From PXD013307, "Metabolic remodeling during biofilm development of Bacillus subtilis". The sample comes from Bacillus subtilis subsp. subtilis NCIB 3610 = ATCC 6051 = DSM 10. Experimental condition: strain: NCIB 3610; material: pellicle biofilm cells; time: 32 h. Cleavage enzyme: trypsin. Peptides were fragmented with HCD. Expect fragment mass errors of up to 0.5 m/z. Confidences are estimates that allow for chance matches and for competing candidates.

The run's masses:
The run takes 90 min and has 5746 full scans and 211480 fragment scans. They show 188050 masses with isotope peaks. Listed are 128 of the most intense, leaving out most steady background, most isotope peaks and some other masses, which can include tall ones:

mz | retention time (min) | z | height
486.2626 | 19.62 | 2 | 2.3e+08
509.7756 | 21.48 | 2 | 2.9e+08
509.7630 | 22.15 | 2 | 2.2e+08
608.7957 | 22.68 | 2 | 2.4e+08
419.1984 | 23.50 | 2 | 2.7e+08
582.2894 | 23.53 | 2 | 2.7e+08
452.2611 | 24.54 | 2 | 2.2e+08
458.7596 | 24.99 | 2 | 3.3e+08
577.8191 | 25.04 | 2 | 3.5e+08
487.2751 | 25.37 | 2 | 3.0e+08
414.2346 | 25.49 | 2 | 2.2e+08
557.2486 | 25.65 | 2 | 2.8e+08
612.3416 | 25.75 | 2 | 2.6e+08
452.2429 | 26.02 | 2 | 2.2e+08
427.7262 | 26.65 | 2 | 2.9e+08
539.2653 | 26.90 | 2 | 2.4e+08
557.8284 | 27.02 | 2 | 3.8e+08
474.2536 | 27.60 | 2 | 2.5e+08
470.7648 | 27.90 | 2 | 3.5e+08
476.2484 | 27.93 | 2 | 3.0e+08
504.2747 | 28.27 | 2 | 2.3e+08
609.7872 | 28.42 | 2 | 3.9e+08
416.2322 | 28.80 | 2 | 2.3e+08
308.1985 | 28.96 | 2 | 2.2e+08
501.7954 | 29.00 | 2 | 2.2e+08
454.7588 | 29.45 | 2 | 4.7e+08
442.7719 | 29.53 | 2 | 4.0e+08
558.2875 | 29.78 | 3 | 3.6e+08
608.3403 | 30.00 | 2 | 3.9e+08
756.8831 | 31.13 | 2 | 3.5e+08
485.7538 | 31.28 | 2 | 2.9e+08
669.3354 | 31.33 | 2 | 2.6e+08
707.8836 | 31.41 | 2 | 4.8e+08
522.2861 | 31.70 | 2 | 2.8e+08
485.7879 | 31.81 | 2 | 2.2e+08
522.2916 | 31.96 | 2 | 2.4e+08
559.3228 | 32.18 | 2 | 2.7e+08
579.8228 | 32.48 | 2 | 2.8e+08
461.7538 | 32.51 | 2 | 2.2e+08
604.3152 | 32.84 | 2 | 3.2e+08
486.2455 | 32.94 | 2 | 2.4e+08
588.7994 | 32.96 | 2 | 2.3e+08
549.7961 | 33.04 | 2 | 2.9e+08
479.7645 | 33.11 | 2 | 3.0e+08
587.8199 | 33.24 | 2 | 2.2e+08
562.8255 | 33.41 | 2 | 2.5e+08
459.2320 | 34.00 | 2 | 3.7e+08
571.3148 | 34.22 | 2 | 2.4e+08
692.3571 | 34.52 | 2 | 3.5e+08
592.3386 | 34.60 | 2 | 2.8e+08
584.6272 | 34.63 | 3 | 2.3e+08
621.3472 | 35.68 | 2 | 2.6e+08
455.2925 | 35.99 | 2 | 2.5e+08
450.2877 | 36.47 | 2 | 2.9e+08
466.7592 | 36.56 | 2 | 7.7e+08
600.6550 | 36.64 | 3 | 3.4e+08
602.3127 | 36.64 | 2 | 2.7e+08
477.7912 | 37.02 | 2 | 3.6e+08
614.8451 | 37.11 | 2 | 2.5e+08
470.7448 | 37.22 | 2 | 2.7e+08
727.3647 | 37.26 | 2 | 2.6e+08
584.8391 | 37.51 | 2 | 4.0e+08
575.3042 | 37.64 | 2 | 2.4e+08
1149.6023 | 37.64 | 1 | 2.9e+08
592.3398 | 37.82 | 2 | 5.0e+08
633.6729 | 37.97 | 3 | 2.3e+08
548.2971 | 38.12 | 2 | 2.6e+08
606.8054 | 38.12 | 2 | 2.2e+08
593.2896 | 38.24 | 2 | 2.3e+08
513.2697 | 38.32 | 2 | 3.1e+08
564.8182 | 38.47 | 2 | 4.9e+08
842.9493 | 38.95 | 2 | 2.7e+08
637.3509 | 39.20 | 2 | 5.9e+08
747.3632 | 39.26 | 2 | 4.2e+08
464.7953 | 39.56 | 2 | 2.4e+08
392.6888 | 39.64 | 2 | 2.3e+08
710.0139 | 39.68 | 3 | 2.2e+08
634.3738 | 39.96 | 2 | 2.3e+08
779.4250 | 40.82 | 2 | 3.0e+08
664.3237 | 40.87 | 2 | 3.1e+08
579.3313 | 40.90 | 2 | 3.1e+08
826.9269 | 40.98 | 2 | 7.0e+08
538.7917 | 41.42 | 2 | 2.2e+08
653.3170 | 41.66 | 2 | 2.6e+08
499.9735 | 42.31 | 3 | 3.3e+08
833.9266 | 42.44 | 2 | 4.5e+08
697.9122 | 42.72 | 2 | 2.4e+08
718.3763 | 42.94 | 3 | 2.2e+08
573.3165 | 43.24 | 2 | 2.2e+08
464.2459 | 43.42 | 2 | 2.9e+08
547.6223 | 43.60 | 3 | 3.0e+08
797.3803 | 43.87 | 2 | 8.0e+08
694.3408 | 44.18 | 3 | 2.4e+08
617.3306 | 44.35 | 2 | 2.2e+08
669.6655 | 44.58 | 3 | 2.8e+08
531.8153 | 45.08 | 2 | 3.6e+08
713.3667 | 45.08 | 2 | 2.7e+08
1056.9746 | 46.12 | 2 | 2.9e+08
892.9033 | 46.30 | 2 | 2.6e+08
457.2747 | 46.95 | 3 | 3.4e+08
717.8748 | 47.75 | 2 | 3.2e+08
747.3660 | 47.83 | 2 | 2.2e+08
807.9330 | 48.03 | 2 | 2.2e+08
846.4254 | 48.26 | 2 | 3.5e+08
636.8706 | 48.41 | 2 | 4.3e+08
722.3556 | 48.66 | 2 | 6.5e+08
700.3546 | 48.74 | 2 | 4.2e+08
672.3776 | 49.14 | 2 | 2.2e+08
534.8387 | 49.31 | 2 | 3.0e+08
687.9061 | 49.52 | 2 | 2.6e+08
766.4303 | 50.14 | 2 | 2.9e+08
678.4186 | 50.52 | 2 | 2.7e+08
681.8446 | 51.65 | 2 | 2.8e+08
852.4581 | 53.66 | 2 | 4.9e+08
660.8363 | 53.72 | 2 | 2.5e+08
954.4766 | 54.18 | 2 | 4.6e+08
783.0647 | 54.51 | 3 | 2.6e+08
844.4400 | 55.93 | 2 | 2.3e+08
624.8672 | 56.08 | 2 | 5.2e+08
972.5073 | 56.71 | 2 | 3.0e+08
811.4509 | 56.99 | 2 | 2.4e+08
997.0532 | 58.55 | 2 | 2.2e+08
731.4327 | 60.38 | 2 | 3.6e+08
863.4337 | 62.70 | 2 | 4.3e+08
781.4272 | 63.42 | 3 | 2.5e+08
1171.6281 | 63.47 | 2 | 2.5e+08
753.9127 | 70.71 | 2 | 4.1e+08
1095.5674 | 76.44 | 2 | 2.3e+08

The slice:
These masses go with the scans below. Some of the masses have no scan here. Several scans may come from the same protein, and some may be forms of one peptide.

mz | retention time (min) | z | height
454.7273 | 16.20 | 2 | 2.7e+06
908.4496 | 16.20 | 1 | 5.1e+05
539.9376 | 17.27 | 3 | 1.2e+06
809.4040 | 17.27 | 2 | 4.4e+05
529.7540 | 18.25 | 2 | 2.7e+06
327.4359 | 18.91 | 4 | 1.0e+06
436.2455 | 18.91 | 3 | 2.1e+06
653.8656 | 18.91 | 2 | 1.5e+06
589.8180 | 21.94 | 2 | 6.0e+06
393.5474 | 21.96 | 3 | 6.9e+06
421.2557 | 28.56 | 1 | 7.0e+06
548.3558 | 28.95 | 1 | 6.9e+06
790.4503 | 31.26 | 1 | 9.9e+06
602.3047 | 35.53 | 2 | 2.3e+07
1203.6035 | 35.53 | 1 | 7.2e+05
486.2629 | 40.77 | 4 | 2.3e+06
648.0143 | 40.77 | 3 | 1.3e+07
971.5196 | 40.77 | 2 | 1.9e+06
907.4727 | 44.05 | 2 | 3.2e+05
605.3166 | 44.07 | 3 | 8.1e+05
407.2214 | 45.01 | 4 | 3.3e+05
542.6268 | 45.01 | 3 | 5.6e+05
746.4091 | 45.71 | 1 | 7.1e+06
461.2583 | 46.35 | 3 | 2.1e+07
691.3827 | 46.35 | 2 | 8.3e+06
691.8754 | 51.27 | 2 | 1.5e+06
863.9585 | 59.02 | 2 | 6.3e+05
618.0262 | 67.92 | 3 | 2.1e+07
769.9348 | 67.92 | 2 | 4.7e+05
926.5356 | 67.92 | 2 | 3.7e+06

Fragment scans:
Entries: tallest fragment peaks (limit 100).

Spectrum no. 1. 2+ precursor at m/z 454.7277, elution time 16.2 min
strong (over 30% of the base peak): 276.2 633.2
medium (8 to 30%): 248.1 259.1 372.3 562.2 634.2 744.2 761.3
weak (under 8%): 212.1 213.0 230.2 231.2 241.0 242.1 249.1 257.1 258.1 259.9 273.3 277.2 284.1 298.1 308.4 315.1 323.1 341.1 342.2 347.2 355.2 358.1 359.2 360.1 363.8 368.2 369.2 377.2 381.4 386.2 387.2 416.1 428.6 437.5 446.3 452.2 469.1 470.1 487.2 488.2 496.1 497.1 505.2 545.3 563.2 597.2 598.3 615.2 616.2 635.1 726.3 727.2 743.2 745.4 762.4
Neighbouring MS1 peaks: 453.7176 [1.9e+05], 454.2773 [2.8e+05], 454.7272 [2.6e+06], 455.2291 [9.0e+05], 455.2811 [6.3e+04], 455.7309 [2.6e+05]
Shortlist: {"FQAGQETK": "high, 99%"}
Interpreted peaks: 377.2 y3, 505.2 y4, 562.2 y5, 633.2 y6, 761.3 y7, 276.2 b2, 347.2 b3, 230.2 y2-H2O, 359.2 y3-H2O, 487.2 y4-H2O, 372.3 y7-H2O^2+, 259.1 b2-NH3, 386.2 b4-H2O, 744.2 b7-H2O, 248.1 y2 or a2, 563.2 y5 isotope, 634.2 y6 isotope

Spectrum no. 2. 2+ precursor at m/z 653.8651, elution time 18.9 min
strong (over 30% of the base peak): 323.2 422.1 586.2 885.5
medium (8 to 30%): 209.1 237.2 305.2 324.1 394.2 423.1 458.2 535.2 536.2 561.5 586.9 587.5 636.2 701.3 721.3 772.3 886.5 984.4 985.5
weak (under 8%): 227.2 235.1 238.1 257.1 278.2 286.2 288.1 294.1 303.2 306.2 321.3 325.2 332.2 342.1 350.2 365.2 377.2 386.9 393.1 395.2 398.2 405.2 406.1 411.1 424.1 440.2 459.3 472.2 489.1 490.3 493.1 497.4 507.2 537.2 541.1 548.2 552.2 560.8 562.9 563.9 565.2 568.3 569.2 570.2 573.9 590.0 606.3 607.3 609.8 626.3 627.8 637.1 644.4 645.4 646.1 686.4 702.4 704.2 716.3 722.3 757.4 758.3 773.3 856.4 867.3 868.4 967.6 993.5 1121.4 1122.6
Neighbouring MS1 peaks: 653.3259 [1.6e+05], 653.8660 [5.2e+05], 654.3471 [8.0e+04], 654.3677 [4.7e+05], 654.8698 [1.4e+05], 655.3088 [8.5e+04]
Shortlist: {"GQHVIADPSVRK": "high, 99%"}
Interpreted peaks: 303.2 y2, 586.2 y5, 701.3 y6, 772.3 y7, 386.9 y7^2+, 885.5 y8, 984.4 y9, 1121.4 y10, 561.5 y10^2+, 323.2 b3, 422.1 b4, 535.2 b5, 606.3 b6, 721.3 b7, 568.3 y5-H2O, 569.2 y5-NH3, 305.2 b3-H2O, 405.2 b4-NH3, 394.2 a4, 507.2 a5, 406.1 b4-NH3 isotope, 423.1 b4 isotope, 570.2 y5-NH3 isotope, 607.3 b6 isotope, 702.4 y6 isotope, 722.3 b7 isotope, 773.3 y7 isotope, 886.5 y8 isotope, 985.5 y9 isotope, 1122.6 y10 isotope

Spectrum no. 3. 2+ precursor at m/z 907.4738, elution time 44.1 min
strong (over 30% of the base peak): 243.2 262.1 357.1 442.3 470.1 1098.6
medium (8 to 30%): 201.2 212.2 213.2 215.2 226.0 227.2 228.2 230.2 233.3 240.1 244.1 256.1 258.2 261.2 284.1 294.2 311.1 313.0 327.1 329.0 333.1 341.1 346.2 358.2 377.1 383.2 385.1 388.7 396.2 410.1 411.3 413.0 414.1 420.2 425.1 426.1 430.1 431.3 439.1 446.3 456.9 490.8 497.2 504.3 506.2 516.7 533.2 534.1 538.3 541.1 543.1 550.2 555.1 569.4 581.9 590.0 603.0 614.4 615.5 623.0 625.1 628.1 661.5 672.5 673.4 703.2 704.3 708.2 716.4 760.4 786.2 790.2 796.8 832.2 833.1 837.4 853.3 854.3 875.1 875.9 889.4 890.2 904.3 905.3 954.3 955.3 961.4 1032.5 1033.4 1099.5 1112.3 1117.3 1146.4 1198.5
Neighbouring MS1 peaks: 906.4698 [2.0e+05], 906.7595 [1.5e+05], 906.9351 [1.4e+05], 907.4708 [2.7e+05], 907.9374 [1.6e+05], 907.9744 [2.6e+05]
Shortlist: {"LENIVFHEELGSLADK": "high, 99%"}
Interpreted peaks: 262.1 y2, 333.1 y3, 446.3 y4, 533.2 y5, 703.2 y7, 832.2 y8, 961.4 y9, 1098.6 y10, 243.2 b2, 357.1 b3, 470.1 b4, 569.4 b5, 716.4 b6, 853.3 b7, 215.2 a2, 329.0 a3, 442.3 a4, 358.2 b3 isotope, 704.3 y7 isotope, 854.3 b7 isotope, 1099.5 y10 isotope

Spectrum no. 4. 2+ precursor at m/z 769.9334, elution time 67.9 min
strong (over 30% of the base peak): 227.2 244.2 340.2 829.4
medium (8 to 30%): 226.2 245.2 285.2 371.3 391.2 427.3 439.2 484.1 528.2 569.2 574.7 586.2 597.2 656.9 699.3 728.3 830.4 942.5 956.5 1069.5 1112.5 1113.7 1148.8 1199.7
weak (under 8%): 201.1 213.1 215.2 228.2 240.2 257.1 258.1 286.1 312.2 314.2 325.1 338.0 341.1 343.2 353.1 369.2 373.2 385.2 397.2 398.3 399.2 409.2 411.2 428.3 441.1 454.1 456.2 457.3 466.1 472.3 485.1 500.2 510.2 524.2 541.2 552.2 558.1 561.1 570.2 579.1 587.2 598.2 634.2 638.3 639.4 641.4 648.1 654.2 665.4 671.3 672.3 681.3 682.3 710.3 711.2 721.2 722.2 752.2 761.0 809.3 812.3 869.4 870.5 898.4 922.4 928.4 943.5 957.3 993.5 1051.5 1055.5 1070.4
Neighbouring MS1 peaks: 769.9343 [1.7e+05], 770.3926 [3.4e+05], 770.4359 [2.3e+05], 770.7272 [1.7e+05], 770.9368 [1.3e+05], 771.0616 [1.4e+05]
Shortlist: {"PELSGLITSLHFPK": "high, 99%"}
Interpreted peaks: 244.2 y2, 391.2 y3, 528.2 y4, 641.4 y5, 728.3 y6, 829.4 y7, 942.5 y8, 1055.5 y9, 1112.5 y10, 1199.7 y11, 656.9 y12^2+, 227.2 b2, 340.2 b3, 427.3 b4, 484.1 b5, 597.2 b6, 898.4 b9, 1148.8 b11, 574.7 b11^2+, 226.2 y2-H2O, 373.2 y3-H2O, 409.2 b4-H2O, 466.1 b5-H2O, 993.5 b10-H2O, 312.2 a3, 456.2 a5, 569.2 a6, 428.3 b4 isotope, 485.1 b5 isotope, 598.2 b6 isotope, 830.4 y7 isotope, 943.5 y8 isotope, 1113.7 y10 isotope

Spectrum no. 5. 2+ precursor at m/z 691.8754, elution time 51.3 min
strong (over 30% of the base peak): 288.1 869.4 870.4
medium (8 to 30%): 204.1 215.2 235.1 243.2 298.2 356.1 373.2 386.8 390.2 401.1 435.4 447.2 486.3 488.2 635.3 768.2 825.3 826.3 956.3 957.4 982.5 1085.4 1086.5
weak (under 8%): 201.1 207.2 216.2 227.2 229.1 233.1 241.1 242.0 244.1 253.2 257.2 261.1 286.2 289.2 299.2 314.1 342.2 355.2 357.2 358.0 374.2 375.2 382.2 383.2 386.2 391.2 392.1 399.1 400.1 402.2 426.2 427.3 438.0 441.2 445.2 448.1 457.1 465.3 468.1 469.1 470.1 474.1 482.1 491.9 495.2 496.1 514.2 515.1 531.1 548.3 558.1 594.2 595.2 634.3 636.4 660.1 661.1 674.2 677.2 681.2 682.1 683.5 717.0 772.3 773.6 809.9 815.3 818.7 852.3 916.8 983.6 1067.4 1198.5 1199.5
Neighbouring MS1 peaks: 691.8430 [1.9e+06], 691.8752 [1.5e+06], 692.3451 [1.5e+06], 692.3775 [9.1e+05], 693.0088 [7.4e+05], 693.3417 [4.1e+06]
Shortlist: {"N[Deamidated]GDLLPHFITVR": "high, 99%"}
Interpreted peaks: 375.2 y3, 488.2 y4, 635.3 y5, 772.3 y6, 386.8 y6^2+, 869.4 y7, 435.4 y7^2+, 982.5 y8, 288.1 b3, 401.1 b4, 514.2 b5, 496.1 b5-H2O, 594.2 b6-NH3, 373.2 a4, 486.3 a5, 402.2 b4 isotope, 515.1 b5 isotope, 595.2 b6-NH3 isotope, 636.4 y5 isotope, 870.4 y7 isotope, 983.6 y8 isotope

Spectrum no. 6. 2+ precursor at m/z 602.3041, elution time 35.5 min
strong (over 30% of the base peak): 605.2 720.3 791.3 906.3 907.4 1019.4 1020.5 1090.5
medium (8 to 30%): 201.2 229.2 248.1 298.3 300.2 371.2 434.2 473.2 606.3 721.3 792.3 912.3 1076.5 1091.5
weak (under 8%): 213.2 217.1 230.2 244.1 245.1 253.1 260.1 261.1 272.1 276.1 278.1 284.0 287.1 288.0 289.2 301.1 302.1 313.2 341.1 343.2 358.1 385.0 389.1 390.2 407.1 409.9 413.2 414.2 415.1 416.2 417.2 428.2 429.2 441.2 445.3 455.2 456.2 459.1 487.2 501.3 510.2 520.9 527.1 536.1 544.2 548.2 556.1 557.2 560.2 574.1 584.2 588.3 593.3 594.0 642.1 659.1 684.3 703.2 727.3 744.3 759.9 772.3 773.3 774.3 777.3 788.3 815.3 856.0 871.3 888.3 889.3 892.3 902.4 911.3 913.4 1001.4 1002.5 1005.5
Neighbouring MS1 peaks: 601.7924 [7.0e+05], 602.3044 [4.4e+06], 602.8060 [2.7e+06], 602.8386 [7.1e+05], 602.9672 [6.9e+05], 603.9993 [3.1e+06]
Shortlist: {"IALDADGNWTK": "high, 99%"}
Interpreted peaks: 248.1 y2, 434.2 y3, 548.2 y4, 605.2 y5, 720.3 y6, 791.3 y7, 906.3 y8, 1019.4 y9, 1090.5 y10, 298.3 b3, 413.2 b4, 417.2 y3-NH3, 703.2 y6-NH3, 773.3 y7-H2O, 774.3 y7-NH3, 888.3 y8-H2O, 889.3 y8-NH3, 1001.4 y9-H2O, 606.3 y5 isotope, 721.3 y6 isotope, 792.3 y7 isotope, 907.4 y8 isotope, 1020.5 y9 isotope, 1091.5 y10 isotope

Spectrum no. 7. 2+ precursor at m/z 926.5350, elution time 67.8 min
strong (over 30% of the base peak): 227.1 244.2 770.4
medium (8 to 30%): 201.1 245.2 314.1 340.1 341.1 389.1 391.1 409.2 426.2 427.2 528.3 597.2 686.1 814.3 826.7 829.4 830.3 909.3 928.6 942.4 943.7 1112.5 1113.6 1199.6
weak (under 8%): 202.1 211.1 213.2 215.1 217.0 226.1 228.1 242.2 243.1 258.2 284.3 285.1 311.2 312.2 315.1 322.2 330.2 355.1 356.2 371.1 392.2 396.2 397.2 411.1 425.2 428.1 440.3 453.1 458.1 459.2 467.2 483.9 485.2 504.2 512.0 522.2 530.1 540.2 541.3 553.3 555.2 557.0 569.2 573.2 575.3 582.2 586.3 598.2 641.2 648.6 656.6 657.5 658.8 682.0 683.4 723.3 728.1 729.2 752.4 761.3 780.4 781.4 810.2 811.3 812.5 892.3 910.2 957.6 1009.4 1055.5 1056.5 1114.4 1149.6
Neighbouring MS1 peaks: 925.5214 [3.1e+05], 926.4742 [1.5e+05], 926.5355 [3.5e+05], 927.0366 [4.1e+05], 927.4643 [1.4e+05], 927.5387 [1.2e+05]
Compared with scan 4, the neutral mass is about 313.20 Da heavier. The two peak together, so the shorter may have broken off the longer in the ion source. Recurring here: scan 4's y2, y3, y4, y7, y8, y9, y10 and y11. Shifted by that mass: scan 4's b2 to 540.2 (b5 here).
Shortlist: {"SLLPELSGLITSLHFPK": "high, 99%"}
Interpreted peaks: 244.2 y2, 391.1 y3, 528.3 y4, 829.4 y7, 942.4 y8, 1055.5 y9, 1112.5 y10, 1199.6 y11, 770.4 y14^2+, 826.7 y15^2+, 201.1 b2, 314.1 b3, 411.1 b4, 540.2 b5, 226.1 y2-H2O, 227.1 y2-NH3, 522.2 b5-H2O, 392.2 y3 isotope

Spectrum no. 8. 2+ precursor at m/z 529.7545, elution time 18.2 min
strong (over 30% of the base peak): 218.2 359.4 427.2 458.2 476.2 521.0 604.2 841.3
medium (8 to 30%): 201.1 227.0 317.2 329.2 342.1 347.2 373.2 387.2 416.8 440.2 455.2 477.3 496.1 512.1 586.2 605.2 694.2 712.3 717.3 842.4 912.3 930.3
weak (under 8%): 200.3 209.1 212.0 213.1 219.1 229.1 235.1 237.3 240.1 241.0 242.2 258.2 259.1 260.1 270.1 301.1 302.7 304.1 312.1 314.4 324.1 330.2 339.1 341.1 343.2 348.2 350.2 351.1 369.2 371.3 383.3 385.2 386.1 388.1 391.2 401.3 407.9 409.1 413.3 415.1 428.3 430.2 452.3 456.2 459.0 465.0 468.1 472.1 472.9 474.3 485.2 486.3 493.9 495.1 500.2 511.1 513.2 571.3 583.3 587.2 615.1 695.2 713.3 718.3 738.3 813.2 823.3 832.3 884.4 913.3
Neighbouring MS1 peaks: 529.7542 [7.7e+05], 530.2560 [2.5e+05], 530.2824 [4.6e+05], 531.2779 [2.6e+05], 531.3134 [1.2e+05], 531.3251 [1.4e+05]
Shortlist: {"[Gln->pyro-Glu]-QDDIKEEAK": "high, 99%"}
Interpreted peaks: 218.2 y2, 347.2 y3, 476.2 y4, 604.2 y5, 717.3 y6, 359.4 y6^2+, 416.8 y7^2+, 227.0 b2, 342.1 b3, 455.2 b4, 583.3 b5, 712.3 b6, 841.3 b7, 912.3 b8, 201.1 y2-NH3, 329.2 y3-H2O, 586.2 y5-H2O, 930.3 y8-NH3, 209.1 b2-H2O, 324.1 b3-H2O, 694.2 b6-H2O, 823.3 b7-H2O, 521.0 p-H2O^2+, 456.2 b4 isotope, 477.3 y4 isotope, 605.2 y5 isotope, 713.3 b6 isotope, 718.3 y6 isotope, 842.4 b7 isotope, 913.3 b8 isotope

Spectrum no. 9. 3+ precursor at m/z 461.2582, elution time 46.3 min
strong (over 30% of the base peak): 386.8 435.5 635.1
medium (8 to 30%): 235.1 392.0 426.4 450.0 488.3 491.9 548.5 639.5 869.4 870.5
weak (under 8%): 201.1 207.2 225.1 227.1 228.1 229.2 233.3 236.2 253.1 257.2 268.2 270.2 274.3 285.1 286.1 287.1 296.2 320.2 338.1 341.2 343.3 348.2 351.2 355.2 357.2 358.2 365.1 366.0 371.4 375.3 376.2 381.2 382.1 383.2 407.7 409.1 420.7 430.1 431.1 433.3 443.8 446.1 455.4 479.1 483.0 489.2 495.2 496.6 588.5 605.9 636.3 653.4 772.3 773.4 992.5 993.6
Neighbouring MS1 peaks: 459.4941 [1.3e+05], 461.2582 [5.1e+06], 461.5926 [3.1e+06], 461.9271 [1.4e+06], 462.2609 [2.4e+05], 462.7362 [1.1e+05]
Against scan 5, the neutral mass is about 0.98 Da lighter. The peaks in common include that scan's y3, y4, y5, y6, y6^2+, y7 and y7^2+.
Shortlist: {"NGDLLPHFITVR": "high, 99%"}
Interpreted peaks: 375.3 y3, 488.3 y4, 635.1 y5, 772.3 y6, 386.8 y6^2+, 869.4 y7, 435.5 y7^2+, 491.9 y8^2+, 548.5 y9^2+, 605.9 y10^2+, 357.2 y3-H2O, 426.4 y7-H2O^2+, 382.1 b4-H2O, 455.4 p-H2O^3+, 376.2 y3 isotope, 489.2 y4 isotope, 636.3 y5 isotope, 773.4 y6 isotope, 870.5 y7 isotope

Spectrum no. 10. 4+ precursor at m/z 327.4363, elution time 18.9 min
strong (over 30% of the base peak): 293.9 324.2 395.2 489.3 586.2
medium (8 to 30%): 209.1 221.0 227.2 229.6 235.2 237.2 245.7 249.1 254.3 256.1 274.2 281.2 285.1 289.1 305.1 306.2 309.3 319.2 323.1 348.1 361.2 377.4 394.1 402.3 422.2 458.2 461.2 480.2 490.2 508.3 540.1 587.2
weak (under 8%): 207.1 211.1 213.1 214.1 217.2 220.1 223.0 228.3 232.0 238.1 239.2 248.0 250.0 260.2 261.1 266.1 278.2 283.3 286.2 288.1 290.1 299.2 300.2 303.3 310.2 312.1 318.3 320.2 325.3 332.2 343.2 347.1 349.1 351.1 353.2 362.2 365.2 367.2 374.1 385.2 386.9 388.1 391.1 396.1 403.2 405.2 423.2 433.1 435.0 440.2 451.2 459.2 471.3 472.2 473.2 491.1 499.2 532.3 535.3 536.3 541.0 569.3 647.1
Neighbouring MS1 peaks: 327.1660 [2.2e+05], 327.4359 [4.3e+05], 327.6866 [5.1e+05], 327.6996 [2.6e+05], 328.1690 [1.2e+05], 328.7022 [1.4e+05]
The same neutral mass as scan 2, in a different charge state and at about the same time. Recurring here: that scan's b3, b4, b5 and y5.
Shortlist: {"GQHVIADPSVRK": "high, 99%"}
Interpreted peaks: 402.3 y3, 489.3 y4, 586.2 y5, 293.9 y5^2+, 323.1 b3, 422.2 b4, 535.3 b5, 361.2 b7^2+, 305.1 b3-H2O, 403.2 y3 isotope, 490.2 y4 isotope, 587.2 y5 isotope

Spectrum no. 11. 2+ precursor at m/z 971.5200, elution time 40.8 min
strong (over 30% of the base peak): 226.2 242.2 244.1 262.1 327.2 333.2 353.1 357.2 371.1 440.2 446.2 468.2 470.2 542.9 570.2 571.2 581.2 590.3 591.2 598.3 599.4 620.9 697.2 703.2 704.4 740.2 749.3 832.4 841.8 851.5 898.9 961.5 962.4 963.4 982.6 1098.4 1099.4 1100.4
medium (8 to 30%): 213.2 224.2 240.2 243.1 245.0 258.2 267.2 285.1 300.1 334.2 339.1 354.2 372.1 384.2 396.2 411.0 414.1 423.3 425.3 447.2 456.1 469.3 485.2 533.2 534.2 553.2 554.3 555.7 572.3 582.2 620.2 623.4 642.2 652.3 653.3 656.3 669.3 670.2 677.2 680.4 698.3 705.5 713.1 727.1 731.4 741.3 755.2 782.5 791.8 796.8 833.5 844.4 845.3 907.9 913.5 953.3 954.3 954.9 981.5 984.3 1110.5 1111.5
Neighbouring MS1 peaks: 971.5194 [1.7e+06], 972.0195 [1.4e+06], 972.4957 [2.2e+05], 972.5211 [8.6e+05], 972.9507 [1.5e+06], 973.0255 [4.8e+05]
Relative to scan 3, the neutral mass is about 128.09 Da heavier. The peaks in common include that scan's y2, y3, y4, y5, y8, y9 and y10. Shifted by that mass: scan 3's b2 to 371.1 (b3 here), b3 to 485.2 (b4 here), b4 to 598.3 (b5 here), b6 to 844.4 (b7 here), b7 to 981.5 (b8 here).
Shortlist: {"KLENIVFHEELGSLADK": "high, 99%"}
Interpreted peaks: 262.1 y2, 333.2 y3, 446.2 y4, 533.2 y5, 590.3 y6, 832.4 y8, 961.5 y9, 1098.4 y10, 623.4 y11^2+, 242.2 b2, 371.1 b3, 485.2 b4, 598.3 b5, 844.4 b7, 981.5 b8, 1110.5 b9, 224.2 b2-H2O, 468.2 b4-NH3, 680.4 b6-NH3, 962.4 p-H2O^2+, 469.3 b4-NH3 isotope, 591.2 y6 isotope, 833.5 y8 isotope

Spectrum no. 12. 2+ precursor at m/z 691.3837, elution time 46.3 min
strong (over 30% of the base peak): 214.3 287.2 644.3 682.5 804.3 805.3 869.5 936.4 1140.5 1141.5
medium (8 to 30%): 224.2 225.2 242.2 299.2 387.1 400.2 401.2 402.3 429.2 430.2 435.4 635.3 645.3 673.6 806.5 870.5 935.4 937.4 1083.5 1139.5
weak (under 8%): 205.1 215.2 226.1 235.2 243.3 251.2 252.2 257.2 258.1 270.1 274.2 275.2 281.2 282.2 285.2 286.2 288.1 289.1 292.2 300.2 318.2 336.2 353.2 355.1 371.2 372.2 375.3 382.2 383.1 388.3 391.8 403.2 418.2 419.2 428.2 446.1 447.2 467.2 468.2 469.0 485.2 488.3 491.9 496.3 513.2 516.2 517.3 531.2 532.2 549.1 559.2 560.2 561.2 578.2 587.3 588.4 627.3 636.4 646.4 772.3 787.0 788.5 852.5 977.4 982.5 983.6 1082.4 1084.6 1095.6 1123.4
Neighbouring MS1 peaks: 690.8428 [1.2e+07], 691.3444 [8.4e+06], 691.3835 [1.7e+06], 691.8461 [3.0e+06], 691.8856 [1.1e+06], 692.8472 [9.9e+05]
The same neutral mass as scan 9, at another charge and at about the same time. The peaks in common include scan 9's y3, y4, y5, y6^2+, y7 and y7^2+.
Shortlist: {"NGDLLPHFITVR": "high, 99%"}
Interpreted peaks: 274.2 y2, 375.3 y3, 488.3 y4, 635.3 y5, 387.1 y6^2+, 869.5 y7, 435.4 y7^2+, 982.5 y8, 1095.6 y9, 287.2 b3, 400.2 b4, 513.2 b5, 257.2 y2-NH3, 852.5 y7-NH3, 270.1 b3-NH3, 382.2 b4-H2O, 383.1 b4-NH3, 496.3 b5-NH3, 372.2 a4, 682.5 p-H2O^2+, 636.4 y5 isotope, 870.5 y7 isotope, 983.6 y8 isotope

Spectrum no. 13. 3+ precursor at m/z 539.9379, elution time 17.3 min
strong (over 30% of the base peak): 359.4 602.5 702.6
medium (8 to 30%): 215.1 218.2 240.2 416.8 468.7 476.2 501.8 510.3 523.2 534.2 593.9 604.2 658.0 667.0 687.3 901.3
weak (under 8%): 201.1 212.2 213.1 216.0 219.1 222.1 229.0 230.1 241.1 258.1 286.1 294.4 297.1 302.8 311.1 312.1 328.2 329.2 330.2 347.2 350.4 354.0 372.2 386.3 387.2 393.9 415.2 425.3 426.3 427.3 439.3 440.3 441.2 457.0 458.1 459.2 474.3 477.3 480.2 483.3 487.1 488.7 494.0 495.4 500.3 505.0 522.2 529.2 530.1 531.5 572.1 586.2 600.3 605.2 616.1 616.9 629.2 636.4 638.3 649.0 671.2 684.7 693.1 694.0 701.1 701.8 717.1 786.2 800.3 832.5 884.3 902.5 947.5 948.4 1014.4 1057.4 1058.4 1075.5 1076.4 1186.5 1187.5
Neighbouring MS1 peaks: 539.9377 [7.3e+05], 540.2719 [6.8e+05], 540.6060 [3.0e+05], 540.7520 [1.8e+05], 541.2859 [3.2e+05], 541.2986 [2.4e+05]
Compared with scan 8, the neutral mass is about 559.30 Da heavier. Shared peaks include that scan's y2, y3, y4, y5 and y7^2+. Moved by the same mass: scan 8's b2 to 786.2 (b7 here), b3 to 901.3 (b8 here), b4 to 1014.4 (b9 here).
Shortlist: {"DVAEKQDDIKEEAK": "high, 99%"}
Interpreted peaks: 218.2 y2, 347.2 y3, 476.2 y4, 604.2 y5, 832.5 y7, 416.8 y7^2+, 947.5 y8, 474.3 y8^2+, 1075.5 y9, 602.5 y10^2+, 667.0 y11^2+, 702.6 y12^2+, 468.7 y12^3+, 501.8 y13^3+, 215.1 b2, 286.1 b3, 415.2 b4, 786.2 b7, 901.3 b8, 1014.4 b9, 201.1 y2-NH3, 658.0 y11-H2O^2+, 258.1 a3, 359.4 y9^3+ or y6^2+, 534.2 p-H2O^3+, 477.3 y4 isotope, 605.2 y5 isotope, 902.5 b8 isotope, 948.4 y8 isotope, 1076.4 y9 isotope

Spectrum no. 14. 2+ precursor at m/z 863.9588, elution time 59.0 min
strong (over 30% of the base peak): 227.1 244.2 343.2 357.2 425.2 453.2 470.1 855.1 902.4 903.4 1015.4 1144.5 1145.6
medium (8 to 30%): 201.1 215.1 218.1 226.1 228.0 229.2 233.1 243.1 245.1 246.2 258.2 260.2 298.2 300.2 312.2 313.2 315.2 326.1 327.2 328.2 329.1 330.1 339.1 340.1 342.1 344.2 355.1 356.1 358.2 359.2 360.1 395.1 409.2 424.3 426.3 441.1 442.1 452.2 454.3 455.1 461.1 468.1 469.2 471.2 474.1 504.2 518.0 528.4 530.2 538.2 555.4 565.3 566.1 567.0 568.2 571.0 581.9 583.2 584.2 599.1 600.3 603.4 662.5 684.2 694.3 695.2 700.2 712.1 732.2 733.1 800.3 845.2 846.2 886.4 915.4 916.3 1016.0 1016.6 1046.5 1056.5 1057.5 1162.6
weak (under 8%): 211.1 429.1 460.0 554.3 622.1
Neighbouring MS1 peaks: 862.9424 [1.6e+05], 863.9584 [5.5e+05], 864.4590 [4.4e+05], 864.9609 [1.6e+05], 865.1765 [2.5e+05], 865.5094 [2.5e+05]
Shortlist: {"QDLLLEIGLEEMPAR": "high, 99%"}
Interpreted peaks: 343.2 y3, 474.1 y4, 603.4 y5, 732.2 y6, 845.2 y7, 902.4 y8, 1015.4 y9, 1144.5 y10, 244.2 b2, 357.2 b3, 470.1 b4, 583.2 b5, 226.1 b2-H2O, 227.1 b2-NH3, 339.1 b3-H2O, 452.2 b4-H2O, 453.2 b4-NH3, 565.3 b5-H2O, 566.1 b5-NH3, 694.3 b6-H2O, 695.2 b6-NH3, 329.1 a3, 555.4 a5, 855.1 p-H2O^2+, 358.2 b3 isotope, 454.3 b4-NH3 isotope, 471.2 b4 isotope, 567.0 b5-NH3 isotope, 733.1 y6 isotope, 903.4 y8 isotope, 1145.6 y10 isotope

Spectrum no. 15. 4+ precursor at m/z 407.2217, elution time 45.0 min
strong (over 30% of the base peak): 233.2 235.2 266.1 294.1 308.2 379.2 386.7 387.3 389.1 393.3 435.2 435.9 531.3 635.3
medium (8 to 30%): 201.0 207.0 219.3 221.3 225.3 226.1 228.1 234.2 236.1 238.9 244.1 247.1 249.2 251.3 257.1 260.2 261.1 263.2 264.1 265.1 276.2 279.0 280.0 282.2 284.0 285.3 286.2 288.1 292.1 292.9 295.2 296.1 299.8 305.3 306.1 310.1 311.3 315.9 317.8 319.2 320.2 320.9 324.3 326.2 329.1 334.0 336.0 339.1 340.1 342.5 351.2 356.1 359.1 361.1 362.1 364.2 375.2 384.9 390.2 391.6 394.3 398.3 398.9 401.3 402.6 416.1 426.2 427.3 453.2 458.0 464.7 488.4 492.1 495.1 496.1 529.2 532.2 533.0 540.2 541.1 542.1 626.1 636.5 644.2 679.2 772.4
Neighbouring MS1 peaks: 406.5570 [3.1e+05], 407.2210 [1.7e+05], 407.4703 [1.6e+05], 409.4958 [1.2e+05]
Compared with scan 5, this peptide measures about 243.12 Da heavier. Shared peaks include scan 5's y3, y5, y6, y6^2+ and y7^2+. Moved by the same mass: scan 5's b3 to 531.3 (b5 here), b4 to 644.2 (b6 here).
Shortlist: {"DKN[Deamidated]GDLLPHFITVR": "fairly high, 95%"}
Interpreted peaks: 375.2 y3, 635.3 y5, 772.4 y6, 386.7 y6^2+, 435.2 y7^2+, 244.1 b2, 359.1 b3, 416.1 b4, 531.3 b5, 266.1 b5^2+, 644.2 b6, 379.2 b7^2+, 226.1 b2-H2O, 532.2 b5 isotope, 636.5 y5 isotope

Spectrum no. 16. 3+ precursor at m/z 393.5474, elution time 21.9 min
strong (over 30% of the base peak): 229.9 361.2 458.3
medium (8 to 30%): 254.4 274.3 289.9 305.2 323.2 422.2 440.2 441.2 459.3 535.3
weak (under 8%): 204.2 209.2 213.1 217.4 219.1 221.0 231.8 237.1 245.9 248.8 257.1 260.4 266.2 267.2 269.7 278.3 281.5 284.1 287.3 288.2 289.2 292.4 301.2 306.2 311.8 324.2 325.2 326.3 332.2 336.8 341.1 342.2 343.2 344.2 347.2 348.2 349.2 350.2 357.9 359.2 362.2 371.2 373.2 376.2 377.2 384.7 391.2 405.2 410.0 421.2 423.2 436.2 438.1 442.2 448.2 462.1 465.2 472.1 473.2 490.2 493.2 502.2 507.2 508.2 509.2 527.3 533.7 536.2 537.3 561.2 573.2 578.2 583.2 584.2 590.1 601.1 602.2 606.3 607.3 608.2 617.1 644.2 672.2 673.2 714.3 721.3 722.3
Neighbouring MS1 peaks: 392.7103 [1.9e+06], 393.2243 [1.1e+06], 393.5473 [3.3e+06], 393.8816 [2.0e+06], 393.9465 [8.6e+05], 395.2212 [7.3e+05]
Against scan 2, this peptide measures about 128.10 Da lighter. The peaks in common include scan 2's b3, b4, b5, b6 and b7. Shifted by that mass: scan 2's y5 to 458.3 (y4 here), y6 to 573.2 (y5 here).
Shortlist: {"GQHVIADPSVR": "high, 99%"}
Interpreted peaks: 274.3 y2, 361.2 y3, 458.3 y4, 229.9 y4^2+, 573.2 y5, 323.2 b3, 422.2 b4, 535.3 b5, 606.3 b6, 721.3 b7, 440.2 y4-H2O, 305.2 b3-H2O, 362.2 y3 isotope, 423.2 b4 isotope, 459.3 y4 isotope, 607.3 b6 isotope, 722.3 b7 isotope

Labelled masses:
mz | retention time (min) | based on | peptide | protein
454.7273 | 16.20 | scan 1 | FQAGQETK | glyS
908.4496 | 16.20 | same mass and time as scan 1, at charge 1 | FQAGQETK | glyS
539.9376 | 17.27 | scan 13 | DVAEKQDDIKEEAK | glyS
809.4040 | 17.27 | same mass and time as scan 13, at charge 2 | DVAEKQDDIKEEAK | glyS
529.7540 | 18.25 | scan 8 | [Gln->pyro-Glu]-QDDIKEEAK | glyS
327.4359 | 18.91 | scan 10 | GQHVIADPSVRK | glyS
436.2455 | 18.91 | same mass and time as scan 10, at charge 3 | GQHVIADPSVRK | glyS
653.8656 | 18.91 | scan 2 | GQHVIADPSVRK | glyS
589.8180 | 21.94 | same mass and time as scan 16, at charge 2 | GQHVIADPSVR | glyS
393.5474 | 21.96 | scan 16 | GQHVIADPSVR | glyS
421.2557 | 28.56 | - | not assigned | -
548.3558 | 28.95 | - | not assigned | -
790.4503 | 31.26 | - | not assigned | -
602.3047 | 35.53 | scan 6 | IALDADGNWTK | glyS
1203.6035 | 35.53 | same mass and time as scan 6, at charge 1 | IALDADGNWTK | glyS
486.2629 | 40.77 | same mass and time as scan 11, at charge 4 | KLENIVFHEELGSLADK | glyS
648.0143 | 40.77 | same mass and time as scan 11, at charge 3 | KLENIVFHEELGSLADK | glyS
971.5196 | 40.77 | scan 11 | KLENIVFHEELGSLADK | glyS
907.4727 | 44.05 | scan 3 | LENIVFHEELGSLADK | glyS
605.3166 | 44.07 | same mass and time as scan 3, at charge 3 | LENIVFHEELGSLADK | glyS
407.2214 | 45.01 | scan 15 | DKN[Deamidated]GDLLPHFITVR | glyS
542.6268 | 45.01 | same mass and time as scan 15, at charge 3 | DKN[Deamidated]GDLLPHFITVR | glyS
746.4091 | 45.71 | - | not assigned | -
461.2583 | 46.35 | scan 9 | NGDLLPHFITVR | glyS
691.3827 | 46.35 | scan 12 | NGDLLPHFITVR | glyS
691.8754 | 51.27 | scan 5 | N[Deamidated]GDLLPHFITVR | glyS
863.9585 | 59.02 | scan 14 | QDLLLEIGLEEMPAR | glyS
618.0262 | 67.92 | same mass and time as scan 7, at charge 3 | SLLPELSGLITSLHFPK | glyS
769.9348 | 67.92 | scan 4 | PELSGLITSLHFPK | glyS
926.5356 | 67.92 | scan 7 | SLLPELSGLITSLHFPK | glyS

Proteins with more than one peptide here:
- Scans 1, 2, 3, 4, 5, 6, 7, 8, 9, 10, 11, 12, 13, 14, 15 and 16: 13 peptides of Glycine--tRNA ligase beta subunit (glyS, P54381). These scans cover residues 4-18, 60-73, 79-89, 121-145, 209-220, 289-302 and 345-361 of its 679 residues.